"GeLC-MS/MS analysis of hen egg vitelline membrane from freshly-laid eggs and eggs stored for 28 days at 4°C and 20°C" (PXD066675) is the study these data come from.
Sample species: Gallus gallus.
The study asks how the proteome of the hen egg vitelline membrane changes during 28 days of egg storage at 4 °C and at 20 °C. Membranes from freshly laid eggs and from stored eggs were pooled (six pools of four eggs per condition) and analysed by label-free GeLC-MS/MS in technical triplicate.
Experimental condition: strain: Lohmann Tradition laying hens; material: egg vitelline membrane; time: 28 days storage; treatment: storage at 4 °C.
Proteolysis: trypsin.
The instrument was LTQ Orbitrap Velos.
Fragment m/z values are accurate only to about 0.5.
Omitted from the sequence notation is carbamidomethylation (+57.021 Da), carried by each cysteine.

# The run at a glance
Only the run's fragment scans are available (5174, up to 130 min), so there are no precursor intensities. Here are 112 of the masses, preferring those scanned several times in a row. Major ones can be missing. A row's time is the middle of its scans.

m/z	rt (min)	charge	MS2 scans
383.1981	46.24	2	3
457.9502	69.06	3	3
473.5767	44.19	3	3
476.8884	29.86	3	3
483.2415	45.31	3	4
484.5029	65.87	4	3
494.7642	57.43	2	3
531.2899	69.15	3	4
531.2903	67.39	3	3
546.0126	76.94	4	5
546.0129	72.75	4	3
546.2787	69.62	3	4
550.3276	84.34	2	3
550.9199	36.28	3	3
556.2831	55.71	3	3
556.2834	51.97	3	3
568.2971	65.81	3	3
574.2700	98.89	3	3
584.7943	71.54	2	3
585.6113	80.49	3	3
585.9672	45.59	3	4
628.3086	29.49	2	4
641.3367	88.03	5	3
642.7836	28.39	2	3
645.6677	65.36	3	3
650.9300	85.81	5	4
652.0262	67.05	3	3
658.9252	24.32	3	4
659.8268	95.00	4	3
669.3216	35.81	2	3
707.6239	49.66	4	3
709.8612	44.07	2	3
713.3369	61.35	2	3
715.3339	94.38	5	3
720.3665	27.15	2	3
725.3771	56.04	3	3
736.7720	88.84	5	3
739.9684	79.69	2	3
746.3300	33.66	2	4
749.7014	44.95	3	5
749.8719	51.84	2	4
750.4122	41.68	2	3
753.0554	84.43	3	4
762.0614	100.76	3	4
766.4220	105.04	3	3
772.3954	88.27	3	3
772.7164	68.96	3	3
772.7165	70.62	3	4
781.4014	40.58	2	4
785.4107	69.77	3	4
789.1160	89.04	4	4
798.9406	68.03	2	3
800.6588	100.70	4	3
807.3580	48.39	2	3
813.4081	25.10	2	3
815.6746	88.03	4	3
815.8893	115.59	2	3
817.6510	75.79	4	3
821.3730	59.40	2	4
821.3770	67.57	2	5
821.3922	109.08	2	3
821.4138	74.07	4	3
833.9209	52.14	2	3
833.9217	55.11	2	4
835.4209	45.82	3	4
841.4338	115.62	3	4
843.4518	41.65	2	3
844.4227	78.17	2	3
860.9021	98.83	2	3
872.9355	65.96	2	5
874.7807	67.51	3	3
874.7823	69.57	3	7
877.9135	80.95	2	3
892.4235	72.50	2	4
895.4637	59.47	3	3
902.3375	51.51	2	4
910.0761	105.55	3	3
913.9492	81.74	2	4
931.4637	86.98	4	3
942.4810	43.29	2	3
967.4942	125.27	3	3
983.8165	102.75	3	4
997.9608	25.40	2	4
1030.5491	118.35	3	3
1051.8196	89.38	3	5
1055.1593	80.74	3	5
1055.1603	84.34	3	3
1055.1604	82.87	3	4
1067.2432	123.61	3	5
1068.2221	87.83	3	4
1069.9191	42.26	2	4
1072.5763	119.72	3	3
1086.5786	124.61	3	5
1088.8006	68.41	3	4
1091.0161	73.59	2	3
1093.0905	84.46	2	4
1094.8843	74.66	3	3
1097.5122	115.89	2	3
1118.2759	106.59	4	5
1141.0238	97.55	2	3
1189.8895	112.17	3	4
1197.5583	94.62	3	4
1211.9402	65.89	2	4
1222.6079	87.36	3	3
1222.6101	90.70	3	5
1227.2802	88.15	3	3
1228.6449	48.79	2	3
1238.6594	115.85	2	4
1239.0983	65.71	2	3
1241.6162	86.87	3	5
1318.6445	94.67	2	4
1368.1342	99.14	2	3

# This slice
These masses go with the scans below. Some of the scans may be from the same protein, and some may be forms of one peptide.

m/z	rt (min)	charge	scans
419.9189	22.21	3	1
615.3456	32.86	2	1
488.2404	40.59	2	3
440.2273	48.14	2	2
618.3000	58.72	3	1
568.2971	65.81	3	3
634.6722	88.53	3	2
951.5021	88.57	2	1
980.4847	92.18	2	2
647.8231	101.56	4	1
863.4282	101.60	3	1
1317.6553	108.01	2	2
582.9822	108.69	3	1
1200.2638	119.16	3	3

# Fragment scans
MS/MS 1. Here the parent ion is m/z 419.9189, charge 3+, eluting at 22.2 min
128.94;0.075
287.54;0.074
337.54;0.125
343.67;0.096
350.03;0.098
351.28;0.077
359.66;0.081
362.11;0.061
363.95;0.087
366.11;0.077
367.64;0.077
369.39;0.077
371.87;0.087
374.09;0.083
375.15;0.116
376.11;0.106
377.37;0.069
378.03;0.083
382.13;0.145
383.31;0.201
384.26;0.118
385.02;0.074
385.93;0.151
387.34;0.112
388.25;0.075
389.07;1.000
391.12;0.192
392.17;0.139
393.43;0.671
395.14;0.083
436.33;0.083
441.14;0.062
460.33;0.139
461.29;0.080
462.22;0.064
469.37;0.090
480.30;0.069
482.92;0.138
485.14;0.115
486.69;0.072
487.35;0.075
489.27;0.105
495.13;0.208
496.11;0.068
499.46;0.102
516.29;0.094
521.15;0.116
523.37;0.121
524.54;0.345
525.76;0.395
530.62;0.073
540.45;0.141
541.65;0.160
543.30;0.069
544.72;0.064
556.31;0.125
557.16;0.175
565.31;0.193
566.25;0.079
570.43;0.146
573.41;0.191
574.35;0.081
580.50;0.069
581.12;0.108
Candidate peptides:
1. KEEAVKLALEK, 98%
Peak annotations:
389.07: y3
436.33: y8^2
441.14: b4-NH3
460.33: y4
557.16: b5
565.31: y10^2
573.41: y5
574.35: y5 13C

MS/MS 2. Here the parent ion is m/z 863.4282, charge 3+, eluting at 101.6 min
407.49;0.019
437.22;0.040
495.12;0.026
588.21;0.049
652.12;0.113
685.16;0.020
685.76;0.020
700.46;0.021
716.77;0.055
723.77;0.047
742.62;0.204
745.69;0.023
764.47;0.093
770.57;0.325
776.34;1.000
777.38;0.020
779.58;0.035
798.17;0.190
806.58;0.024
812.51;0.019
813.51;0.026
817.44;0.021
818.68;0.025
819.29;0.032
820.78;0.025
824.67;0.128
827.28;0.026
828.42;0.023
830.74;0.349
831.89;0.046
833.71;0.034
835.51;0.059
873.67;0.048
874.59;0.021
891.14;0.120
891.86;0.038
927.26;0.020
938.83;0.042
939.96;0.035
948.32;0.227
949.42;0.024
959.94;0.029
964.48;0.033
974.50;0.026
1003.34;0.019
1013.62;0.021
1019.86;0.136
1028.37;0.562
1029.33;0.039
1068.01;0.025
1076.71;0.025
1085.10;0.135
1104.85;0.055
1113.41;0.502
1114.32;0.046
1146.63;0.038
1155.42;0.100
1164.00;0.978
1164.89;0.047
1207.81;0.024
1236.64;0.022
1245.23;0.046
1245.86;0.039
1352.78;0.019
Candidate peptides:
1. VYTGLCNWYEKWDRLTLSQR, 99%
Peak annotations:
652.12: y10^2
700.46: y6-NH3
742.62: y17^3
776.34: y18^3
798.17: y12^2
824.67: y19-H2O^3
830.74: y19^3
873.67: y7
874.59: y7 13C
891.14: y13^2
948.32: y14^2
1028.37: y15^2
1113.41: y17^2
1164.00: y18^2
1207.81: b19^2
1245.23: y19^2

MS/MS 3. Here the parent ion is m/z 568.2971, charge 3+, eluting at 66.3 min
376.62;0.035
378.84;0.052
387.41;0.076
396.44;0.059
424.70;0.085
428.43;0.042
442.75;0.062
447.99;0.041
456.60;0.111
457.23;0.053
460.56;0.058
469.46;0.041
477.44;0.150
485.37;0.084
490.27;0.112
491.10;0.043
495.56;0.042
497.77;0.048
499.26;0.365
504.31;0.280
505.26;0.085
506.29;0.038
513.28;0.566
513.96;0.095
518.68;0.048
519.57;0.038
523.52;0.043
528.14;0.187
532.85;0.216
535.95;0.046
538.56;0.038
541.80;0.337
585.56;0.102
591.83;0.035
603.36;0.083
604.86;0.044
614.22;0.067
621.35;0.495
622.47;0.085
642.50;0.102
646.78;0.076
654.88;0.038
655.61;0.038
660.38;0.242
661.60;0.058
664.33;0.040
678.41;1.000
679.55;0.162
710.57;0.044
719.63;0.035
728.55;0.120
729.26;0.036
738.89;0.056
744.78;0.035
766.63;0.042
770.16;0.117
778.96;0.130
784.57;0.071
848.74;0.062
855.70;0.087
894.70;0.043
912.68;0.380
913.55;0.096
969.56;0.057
Candidate peptides:
1. ALHFDSIAGLGGSTQTK, 99%
Peak annotations:
396.44: y8^2
424.70: y9^2
428.43: b8^2
469.46: b4
477.44: y4
513.28: b10^2
541.80: b11^2
603.36: y6-H2O
621.35: y6
622.47: y6 13C
678.41: y7
679.55: y7 13C
728.55: b15^2
770.16: b16-H2O^2
778.96: b16^2
784.57: b7
848.74: y9
855.70: b8
912.68: b9
913.55: b9 13C

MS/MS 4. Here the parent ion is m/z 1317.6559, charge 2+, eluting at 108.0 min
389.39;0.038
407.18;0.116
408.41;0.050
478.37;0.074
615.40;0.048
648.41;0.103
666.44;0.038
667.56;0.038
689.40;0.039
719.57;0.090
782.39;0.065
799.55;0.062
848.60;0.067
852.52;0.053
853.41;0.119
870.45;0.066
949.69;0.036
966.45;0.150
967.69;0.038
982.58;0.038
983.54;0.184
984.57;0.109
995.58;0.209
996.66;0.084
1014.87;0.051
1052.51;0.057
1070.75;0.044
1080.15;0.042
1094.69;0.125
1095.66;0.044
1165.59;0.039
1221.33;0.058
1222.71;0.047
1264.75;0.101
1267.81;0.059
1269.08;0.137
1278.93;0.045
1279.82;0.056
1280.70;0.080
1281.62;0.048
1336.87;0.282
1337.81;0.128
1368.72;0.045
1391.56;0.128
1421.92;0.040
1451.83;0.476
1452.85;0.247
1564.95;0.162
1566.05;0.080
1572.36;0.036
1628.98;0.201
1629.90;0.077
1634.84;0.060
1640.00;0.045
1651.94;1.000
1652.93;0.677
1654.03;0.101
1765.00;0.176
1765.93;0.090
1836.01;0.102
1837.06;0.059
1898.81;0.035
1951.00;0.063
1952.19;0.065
Candidate peptides:
1. AIANNEADAISLDGGQVFEAGLAPYK, 99%
Peak annotations:
389.39: y3-H2O
407.18: y3
478.37: y4
648.41: y6
666.44: b7-H2O
719.57: y7
782.39: b8-NH3
799.55: b8
848.60: y8
852.52: b9-H2O
853.41: b9-NH3
870.45: b9
966.45: b10-NH3
983.54: b10
984.57: b10 13C
995.58: y9
996.66: y9 13C
1052.51: b11-H2O
1094.69: y10
1095.66: y10 13C
1165.59: b12-H2O
1222.71: y11
1279.82: y12
1280.70: b13-H2O
1336.87: y13
1337.81: y13 13C
1451.83: y14
1452.85: y14 13C
1564.95: y15
1566.05: y15 13C
1634.84: y16-NH3
1640.00: b17
1651.94: y16
1652.93: y16 13C
1765.00: y17
1765.93: y17 13C
1836.01: y18
1837.06: y18 13C
1951.00: y19
1952.19: y19 13C

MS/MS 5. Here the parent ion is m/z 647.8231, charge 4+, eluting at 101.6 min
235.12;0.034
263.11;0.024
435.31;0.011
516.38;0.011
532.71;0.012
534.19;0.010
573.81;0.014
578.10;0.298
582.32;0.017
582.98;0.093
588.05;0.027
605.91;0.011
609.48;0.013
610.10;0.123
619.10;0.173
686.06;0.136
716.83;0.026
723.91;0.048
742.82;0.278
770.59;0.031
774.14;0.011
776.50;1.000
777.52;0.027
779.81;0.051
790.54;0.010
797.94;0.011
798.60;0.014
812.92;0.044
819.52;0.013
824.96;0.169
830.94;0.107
Candidate peptides:
1. VYTGLCNWYEKWDRLTLSQR, 90%
Peak annotations:
235.12: a2
263.11: b2
588.05: y9^2
686.06: y15^3
716.83: y11^2
742.82: y17^3
776.50: y18^3

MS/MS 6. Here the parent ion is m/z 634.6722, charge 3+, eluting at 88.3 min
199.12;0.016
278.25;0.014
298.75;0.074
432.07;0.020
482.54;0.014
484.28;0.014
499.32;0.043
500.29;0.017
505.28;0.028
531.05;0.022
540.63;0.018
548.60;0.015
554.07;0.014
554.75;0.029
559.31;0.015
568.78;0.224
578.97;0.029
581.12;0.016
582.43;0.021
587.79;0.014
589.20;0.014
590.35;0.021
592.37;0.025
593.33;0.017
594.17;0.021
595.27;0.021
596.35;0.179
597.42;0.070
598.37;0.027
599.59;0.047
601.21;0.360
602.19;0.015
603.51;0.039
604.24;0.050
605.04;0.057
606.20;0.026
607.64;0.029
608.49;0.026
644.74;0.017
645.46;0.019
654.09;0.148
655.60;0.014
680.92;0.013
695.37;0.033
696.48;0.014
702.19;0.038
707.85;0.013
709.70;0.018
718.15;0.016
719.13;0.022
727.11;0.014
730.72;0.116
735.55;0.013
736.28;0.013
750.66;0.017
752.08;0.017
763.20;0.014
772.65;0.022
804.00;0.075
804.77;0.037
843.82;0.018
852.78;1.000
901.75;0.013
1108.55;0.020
Candidate peptides:
1. TPPFGGFREAFVPPVQR, 99%
Peak annotations:
298.75: y5^2
499.32: y4
531.05: b10^2
568.78: y15^3
596.35: y5
597.42: y5 13C
601.21: y16^3
604.24: b11^2
654.09: b12^2
695.37: y6
696.48: y6 13C
730.72: y13^2
804.00: y14^2
852.78: y15^2

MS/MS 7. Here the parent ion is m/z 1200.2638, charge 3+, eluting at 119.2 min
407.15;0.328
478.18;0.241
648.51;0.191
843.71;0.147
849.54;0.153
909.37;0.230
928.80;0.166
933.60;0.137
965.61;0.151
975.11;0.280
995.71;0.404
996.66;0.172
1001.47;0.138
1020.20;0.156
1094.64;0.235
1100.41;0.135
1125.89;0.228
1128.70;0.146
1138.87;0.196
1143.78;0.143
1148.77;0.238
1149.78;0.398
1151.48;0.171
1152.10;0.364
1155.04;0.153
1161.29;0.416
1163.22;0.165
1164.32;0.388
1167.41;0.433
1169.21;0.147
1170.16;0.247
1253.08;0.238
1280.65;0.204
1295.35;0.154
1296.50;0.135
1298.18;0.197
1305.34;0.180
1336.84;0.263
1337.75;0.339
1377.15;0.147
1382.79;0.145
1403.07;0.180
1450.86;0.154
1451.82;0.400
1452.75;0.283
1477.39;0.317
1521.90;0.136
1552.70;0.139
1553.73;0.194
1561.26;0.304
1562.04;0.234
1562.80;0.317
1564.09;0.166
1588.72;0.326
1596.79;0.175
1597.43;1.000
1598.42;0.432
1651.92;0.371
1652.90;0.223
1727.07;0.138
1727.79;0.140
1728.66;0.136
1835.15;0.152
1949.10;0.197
Compared with scan 4, the neutral mass is about 964.47 Da heavier. Shared peaks include that scan's y3, y4, y6, y9, y10, y13, y14 and y16.
Candidate peptides:
1. ATYLDCIKAIANNEADAISLDGGQVFEAGLAPYK, 90%
Peak annotations:
407.15: y3
478.18: y4
648.51: y6
965.61: b8
995.71: y9
996.66: y9 13C
1094.64: y10
1149.78: b10
1253.08: b24^2
1336.84: y13
1451.82: y14
1452.75: y14 13C
1561.26: b30^2
1596.79: b31^2
1651.92: y16
1652.90: y16 13C
1727.07: b33^2

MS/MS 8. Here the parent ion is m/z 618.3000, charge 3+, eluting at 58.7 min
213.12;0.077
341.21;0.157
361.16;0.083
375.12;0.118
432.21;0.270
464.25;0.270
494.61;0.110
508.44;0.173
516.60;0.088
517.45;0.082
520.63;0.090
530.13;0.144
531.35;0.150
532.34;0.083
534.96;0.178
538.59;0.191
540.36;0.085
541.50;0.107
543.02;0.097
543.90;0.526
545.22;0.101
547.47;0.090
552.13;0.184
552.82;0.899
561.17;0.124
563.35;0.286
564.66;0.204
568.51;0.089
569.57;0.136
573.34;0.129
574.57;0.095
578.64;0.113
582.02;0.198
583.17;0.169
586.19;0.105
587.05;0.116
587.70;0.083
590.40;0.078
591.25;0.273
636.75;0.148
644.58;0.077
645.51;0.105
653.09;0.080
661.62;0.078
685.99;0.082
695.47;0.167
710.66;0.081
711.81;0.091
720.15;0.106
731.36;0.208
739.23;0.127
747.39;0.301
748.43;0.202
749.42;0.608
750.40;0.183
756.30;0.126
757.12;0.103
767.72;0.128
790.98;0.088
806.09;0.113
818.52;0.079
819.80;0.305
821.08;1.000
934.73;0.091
Candidate peptides: unknown

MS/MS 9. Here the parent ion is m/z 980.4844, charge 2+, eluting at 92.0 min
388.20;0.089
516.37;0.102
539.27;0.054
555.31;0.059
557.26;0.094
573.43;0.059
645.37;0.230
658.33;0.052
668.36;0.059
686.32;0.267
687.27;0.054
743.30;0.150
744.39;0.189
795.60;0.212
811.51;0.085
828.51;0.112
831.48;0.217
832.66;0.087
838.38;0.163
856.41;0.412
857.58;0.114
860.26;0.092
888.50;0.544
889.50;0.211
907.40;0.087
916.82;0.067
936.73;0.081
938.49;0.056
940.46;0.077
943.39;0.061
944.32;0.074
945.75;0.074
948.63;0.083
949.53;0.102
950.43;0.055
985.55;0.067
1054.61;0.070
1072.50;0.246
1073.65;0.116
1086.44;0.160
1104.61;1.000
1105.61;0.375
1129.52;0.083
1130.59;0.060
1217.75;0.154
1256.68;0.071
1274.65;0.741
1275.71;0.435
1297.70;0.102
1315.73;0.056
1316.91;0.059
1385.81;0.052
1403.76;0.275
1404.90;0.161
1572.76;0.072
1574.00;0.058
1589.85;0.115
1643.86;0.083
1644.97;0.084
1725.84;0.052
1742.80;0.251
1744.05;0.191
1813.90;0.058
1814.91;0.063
Candidate peptides:
1. GAIEWEGIESGSVEQAVAK, 99%
Peak annotations:
388.20: y4
516.37: y5
539.27: b5-H2O
557.26: b5
645.37: y6
658.33: a6
668.36: b6-H2O
686.32: b6
687.27: b6 13C
743.30: b7
744.39: y7
795.60: y15^2
828.51: a8
831.48: y8
832.66: y8 13C
838.38: b8-H2O
856.41: b8
857.58: b8 13C
860.26: y16^2
888.50: y9
889.50: y9 13C
985.55: b9
1054.61: b10-H2O
1072.50: b10
1073.65: b10 13C
1104.61: y11
1105.61: y11 13C
1129.52: b11
1130.59: b11 13C
1217.75: y12
1256.68: y13-H2O
1274.65: y13
1275.71: y13 13C
1297.70: b13-H2O
1315.73: b13
1385.81: y14-H2O
1403.76: y14
1404.90: y14 13C
1589.85: y15
1643.86: b16
1644.97: b16 13C
1725.84: b17-NH3
1742.80: b17

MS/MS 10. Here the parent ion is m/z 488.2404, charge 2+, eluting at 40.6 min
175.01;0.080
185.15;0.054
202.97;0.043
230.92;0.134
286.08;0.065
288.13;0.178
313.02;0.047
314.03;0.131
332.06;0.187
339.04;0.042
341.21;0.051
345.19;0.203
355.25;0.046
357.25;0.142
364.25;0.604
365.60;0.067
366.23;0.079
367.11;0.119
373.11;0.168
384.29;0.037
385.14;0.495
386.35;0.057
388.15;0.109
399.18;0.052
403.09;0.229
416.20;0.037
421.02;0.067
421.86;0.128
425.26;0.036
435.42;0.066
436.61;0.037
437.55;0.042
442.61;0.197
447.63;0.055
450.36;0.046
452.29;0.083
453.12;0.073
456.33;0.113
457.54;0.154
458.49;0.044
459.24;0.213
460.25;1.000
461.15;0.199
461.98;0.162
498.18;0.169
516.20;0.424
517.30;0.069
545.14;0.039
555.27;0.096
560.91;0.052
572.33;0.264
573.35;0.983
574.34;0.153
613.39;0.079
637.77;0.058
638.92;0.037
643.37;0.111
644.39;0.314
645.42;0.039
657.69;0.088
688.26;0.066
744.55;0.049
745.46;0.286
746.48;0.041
Candidate peptides:
1. MVGGGGGGVER, 65%
Peak annotations:
288.13: b3
345.19: b4
364.25: y9-H2O^2
373.11: y9^2
459.24: b6
460.25: y4
461.15: y4 13C
498.18: b7-H2O
516.20: b7
555.27: b8-H2O
573.35: b8
574.34: y6
613.39: y7-H2O
688.26: y8
745.46: y9
746.48: y9 13C

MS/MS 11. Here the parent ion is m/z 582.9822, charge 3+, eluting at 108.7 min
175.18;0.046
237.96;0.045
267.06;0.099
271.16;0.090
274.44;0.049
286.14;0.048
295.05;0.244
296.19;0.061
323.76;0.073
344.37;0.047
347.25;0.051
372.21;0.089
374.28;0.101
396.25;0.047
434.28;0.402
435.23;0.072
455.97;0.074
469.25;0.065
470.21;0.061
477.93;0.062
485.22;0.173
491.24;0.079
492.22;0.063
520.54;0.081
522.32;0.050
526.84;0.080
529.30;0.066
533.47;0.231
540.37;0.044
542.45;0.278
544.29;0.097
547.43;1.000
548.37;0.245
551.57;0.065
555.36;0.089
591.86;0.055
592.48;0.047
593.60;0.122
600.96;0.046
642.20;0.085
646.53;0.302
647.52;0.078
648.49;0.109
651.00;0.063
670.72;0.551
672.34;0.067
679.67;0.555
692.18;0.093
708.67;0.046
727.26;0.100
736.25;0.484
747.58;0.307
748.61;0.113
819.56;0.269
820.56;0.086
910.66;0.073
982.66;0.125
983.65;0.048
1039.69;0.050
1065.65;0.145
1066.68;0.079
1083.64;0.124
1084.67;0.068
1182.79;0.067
Candidate peptides:
1. EFLGDKFYTVISSLK, 99%
Peak annotations:
274.44: y5^2
323.76: y6^2
347.25: y3
372.21: b3-H2O
374.28: y7^2
434.28: y4
435.23: y4 13C
455.97: y8^2
520.54: y9-H2O^2
542.45: b9-H2O^2
544.29: b5-H2O
547.43: y5
548.37: y5 13C
551.57: b9^2
593.60: y10^2
600.96: b10^2
642.20: y11-H2O^2
646.53: y6
647.52: y6 13C
648.49: b11-H2O^2
651.00: y11^2
670.72: y12-H2O^2
672.34: b6-H2O
679.67: y12^2
692.18: b12-H2O^2
727.26: y13-H2O^2
736.25: y13^2
747.58: y7
748.61: y7 13C
819.56: b7-H2O
820.56: b7-H2O 13C
910.66: y8
1039.69: y9-H2O
1083.64: b9-H2O
1084.67: b9-H2O 13C

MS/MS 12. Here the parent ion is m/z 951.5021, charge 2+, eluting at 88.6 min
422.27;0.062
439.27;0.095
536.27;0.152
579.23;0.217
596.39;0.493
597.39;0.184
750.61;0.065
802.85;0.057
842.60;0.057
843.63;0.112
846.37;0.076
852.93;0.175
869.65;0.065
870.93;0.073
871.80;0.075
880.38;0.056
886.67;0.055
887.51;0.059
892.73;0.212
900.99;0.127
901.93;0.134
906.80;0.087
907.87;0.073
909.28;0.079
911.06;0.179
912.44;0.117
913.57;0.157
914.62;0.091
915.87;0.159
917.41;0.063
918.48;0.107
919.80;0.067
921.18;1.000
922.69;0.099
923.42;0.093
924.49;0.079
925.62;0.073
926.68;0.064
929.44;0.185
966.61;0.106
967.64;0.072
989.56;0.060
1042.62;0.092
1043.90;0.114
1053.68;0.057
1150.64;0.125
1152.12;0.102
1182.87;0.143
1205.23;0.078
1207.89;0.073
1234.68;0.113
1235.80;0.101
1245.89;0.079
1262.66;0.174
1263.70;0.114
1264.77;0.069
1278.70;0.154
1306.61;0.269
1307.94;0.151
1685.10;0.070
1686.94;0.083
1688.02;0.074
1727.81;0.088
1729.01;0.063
Candidate peptides:
1. TPPFGGFREAFVPPVQR, 99%
Peak annotations:
579.23: y5-NH3
596.39: y5
597.39: y5 13C
843.63: y15-H2O^2 or b8-NH3
852.93: y15^2
900.99: y16^2
913.57: y8
914.62: y8 13C
989.56: b9
1042.62: y9
1278.70: a12
1306.61: b12
1686.94: y15-NH3
1688.02: y15-NH3 13C
1727.81: b16
1729.01: b16 13C

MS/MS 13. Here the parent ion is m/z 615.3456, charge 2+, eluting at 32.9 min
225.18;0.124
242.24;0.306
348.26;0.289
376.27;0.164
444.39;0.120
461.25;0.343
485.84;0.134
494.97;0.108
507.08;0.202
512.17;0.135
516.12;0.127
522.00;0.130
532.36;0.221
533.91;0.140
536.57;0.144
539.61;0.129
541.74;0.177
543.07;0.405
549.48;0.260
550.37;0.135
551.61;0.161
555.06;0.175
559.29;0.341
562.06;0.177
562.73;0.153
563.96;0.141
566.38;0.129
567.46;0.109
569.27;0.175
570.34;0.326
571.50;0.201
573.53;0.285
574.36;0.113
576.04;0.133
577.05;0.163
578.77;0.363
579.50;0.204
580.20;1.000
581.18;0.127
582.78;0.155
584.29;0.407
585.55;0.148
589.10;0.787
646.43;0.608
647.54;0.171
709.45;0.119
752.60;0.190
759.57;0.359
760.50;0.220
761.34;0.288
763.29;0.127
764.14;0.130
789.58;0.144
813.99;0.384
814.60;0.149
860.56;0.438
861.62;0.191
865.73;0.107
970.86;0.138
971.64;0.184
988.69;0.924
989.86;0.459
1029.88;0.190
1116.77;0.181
Candidate peptides:
1. LQQTLNALNSK, 99%
Peak annotations:
225.18: b2-NH3
242.24: b2
348.26: y3
461.25: y4
494.97: y9^2
532.36: y5
559.29: y10^2
566.38: b5-H2O
584.29: b5
646.43: y6
647.54: y6 13C
759.57: y7
760.50: y7 13C
860.56: y8
861.62: y8 13C
988.69: y9
989.86: y9 13C
1116.77: y10

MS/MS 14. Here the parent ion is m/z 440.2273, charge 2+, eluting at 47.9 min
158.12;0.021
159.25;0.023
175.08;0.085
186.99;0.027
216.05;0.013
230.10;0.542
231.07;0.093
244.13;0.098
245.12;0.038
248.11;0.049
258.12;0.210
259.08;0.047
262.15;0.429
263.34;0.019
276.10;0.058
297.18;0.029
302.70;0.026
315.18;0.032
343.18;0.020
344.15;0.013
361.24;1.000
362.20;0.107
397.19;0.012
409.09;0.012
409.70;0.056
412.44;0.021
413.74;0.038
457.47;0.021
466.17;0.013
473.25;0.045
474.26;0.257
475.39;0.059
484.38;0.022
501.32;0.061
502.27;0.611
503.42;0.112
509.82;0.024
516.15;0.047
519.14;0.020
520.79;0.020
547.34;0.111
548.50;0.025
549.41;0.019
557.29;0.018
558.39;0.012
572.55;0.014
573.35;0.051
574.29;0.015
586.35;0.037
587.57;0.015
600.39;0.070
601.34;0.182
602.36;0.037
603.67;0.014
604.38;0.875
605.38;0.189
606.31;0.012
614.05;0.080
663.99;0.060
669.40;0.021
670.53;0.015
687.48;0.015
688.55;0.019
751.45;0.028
Candidate peptides:
1. QFGWVSR, 99%
Peak annotations:
158.12: y1-NH3
175.08: y1
244.13: y2-H2O
248.11: a2
258.12: b2-H2O
262.15: y2
276.10: b2
302.70: y5^2
315.18: b3-H2O
361.24: y3
362.20: y3 13C
501.32: b4-H2O
547.34: y4
548.50: y4 13C
586.35: y5-H2O
600.39: b5-H2O
601.34: b5-NH3
602.36: b5-NH3 13C
604.38: y5
605.38: y5 13C
751.45: y6

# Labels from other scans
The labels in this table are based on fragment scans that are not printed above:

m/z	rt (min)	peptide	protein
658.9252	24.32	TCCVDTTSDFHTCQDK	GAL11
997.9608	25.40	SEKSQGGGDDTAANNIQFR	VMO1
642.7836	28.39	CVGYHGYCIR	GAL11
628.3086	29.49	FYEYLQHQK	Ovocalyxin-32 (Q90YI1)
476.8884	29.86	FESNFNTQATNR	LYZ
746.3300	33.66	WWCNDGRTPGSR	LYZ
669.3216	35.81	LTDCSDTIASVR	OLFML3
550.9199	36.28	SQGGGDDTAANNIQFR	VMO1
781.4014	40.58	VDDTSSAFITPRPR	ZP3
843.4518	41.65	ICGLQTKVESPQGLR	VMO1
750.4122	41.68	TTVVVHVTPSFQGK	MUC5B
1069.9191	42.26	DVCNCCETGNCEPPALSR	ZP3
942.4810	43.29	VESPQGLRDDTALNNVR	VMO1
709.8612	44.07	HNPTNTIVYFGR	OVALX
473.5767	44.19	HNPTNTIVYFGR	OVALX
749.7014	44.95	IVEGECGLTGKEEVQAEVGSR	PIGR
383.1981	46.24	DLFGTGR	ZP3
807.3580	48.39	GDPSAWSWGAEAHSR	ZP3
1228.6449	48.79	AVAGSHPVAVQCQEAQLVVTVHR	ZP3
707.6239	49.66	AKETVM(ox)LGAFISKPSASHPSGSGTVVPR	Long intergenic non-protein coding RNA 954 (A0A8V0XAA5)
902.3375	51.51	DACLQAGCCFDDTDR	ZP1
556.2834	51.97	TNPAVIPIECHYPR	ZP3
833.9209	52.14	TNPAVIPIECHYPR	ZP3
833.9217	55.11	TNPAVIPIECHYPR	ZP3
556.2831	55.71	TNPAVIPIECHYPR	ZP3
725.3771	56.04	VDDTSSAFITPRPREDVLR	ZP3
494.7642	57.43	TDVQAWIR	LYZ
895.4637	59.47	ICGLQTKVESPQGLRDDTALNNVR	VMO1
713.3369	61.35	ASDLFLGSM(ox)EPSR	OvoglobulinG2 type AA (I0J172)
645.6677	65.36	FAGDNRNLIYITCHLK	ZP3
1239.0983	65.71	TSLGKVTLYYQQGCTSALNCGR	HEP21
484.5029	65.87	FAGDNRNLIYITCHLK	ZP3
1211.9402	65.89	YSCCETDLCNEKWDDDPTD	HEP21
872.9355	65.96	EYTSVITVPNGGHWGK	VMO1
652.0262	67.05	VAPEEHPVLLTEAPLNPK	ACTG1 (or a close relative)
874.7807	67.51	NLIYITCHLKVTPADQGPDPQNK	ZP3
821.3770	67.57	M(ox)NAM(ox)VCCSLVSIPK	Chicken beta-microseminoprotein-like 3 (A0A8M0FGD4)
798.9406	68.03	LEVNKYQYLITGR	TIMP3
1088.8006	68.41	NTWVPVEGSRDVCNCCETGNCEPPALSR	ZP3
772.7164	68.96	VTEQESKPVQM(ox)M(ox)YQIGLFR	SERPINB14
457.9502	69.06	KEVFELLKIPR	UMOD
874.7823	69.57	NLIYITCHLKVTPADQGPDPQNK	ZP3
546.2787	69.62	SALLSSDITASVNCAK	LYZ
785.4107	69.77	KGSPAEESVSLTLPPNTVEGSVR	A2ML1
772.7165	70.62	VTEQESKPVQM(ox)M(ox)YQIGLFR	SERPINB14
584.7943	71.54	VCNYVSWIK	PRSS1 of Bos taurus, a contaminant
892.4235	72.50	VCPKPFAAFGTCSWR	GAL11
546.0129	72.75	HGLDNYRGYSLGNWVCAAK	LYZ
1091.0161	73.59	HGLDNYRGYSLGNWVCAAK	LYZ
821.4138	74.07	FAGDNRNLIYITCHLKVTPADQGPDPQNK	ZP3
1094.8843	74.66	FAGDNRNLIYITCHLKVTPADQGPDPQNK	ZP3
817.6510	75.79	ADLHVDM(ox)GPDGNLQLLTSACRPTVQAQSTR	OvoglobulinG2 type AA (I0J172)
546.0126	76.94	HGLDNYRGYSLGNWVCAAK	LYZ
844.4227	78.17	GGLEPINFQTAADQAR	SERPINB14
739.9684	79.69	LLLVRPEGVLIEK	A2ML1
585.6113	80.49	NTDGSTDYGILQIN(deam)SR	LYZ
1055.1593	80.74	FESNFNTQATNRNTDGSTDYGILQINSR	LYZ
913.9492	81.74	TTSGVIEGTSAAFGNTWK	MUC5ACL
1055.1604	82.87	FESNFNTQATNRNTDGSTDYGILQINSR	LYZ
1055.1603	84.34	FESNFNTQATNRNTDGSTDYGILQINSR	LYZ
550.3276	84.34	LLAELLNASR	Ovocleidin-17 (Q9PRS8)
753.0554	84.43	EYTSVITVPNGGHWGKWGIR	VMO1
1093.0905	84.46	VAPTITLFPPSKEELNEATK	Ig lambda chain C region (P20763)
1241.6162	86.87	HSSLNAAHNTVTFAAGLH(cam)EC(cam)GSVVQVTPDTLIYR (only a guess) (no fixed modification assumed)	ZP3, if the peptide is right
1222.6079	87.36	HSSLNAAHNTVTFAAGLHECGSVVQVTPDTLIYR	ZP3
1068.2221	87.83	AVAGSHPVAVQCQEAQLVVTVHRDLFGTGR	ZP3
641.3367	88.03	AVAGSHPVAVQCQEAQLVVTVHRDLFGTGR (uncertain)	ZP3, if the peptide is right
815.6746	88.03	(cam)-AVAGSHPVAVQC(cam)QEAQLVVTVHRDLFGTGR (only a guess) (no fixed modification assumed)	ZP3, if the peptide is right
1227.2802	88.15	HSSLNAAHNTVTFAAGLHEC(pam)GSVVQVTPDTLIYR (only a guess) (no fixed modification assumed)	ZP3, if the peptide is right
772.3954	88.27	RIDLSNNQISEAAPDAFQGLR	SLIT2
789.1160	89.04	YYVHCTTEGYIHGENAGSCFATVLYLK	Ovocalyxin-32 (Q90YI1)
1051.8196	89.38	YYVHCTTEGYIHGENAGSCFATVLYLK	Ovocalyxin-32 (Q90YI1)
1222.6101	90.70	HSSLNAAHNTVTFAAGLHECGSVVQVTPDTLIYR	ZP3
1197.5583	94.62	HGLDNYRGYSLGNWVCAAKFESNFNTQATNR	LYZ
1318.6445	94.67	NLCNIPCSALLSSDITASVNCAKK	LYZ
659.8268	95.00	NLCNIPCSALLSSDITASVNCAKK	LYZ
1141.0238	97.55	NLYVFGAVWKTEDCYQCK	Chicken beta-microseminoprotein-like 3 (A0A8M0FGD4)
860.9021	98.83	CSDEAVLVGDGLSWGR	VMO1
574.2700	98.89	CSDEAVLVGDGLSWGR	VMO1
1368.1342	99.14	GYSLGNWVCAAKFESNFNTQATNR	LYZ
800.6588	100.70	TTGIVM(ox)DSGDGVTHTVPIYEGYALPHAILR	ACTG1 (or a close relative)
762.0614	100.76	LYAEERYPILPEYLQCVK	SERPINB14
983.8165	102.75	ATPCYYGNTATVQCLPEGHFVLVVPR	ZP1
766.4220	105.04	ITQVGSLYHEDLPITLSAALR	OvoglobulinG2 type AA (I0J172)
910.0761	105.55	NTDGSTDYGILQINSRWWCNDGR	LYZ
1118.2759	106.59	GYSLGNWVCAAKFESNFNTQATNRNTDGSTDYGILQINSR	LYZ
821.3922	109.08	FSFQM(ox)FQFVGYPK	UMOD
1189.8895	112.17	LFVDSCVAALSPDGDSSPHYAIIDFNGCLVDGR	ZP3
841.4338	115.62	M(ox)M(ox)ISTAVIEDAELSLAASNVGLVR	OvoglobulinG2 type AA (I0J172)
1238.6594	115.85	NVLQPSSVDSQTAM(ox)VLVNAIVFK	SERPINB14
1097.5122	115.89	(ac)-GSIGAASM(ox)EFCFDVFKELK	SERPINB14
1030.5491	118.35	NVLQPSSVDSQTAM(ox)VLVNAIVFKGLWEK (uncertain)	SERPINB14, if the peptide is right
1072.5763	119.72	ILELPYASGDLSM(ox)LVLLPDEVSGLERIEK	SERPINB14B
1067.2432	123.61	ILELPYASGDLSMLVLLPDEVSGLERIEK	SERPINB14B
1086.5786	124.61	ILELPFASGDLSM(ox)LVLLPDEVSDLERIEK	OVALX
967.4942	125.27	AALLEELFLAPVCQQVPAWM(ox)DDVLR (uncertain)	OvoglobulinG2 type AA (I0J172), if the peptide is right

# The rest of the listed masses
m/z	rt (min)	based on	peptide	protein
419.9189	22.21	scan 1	KEEAVKLALEK	CLU
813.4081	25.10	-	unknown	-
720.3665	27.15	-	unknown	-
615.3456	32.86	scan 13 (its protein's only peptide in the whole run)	LQQTLNALNSK	IQGAP2 (rests on one peptide)
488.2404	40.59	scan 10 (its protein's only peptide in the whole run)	MVGGGGGGVER (uncertain)	RING-type E3 ubiquitin transferase (A0A8V0XAL1), if the peptide is right (rests on one peptide)
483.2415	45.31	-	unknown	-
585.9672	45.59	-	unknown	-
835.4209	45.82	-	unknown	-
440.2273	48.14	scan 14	QFGWVSR	CLU
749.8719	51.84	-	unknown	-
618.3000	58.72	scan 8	unknown	-
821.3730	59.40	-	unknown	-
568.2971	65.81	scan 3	ALHFDSIAGLGGSTQTK	OVALX
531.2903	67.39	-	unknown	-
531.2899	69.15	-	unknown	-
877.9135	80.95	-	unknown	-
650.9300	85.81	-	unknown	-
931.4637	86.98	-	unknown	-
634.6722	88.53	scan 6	TPPFGGFREAFVPPVQR	CLU
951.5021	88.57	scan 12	TPPFGGFREAFVPPVQR	CLU
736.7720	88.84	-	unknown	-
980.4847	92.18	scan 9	GAIEWEGIESGSVEQAVAK	Ovotransferrin (P02789)
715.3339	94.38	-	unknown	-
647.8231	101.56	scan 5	VYTGLCNWYEKWDRLTLSQR	TIMP3
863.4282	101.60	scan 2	VYTGLCNWYEKWDRLTLSQR	TIMP3
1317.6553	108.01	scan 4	AIANNEADAISLDGGQVFEAGLAPYK	a variant or close relative of Ovotransferrin (P02789)
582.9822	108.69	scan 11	EFLGDKFYTVISSLK	Ovotransferrin (P02789)
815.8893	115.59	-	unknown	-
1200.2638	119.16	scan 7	ATYLDCIKAIANNEADAISLDGGQVFEAGLAPYK	a variant or close relative of Ovotransferrin (P02789)

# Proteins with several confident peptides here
- Scans 1, 6, 12 and 14: 3 peptides of Clusterin (CLU, A0A8V0Y0J2). These scans cover residues 132-142, 258-274 and 418-424 of its 503 residues.
- Scans 4, 7, 9 and 11: 4 peptides of Ovotransferrin (P02789) or of its close relatives.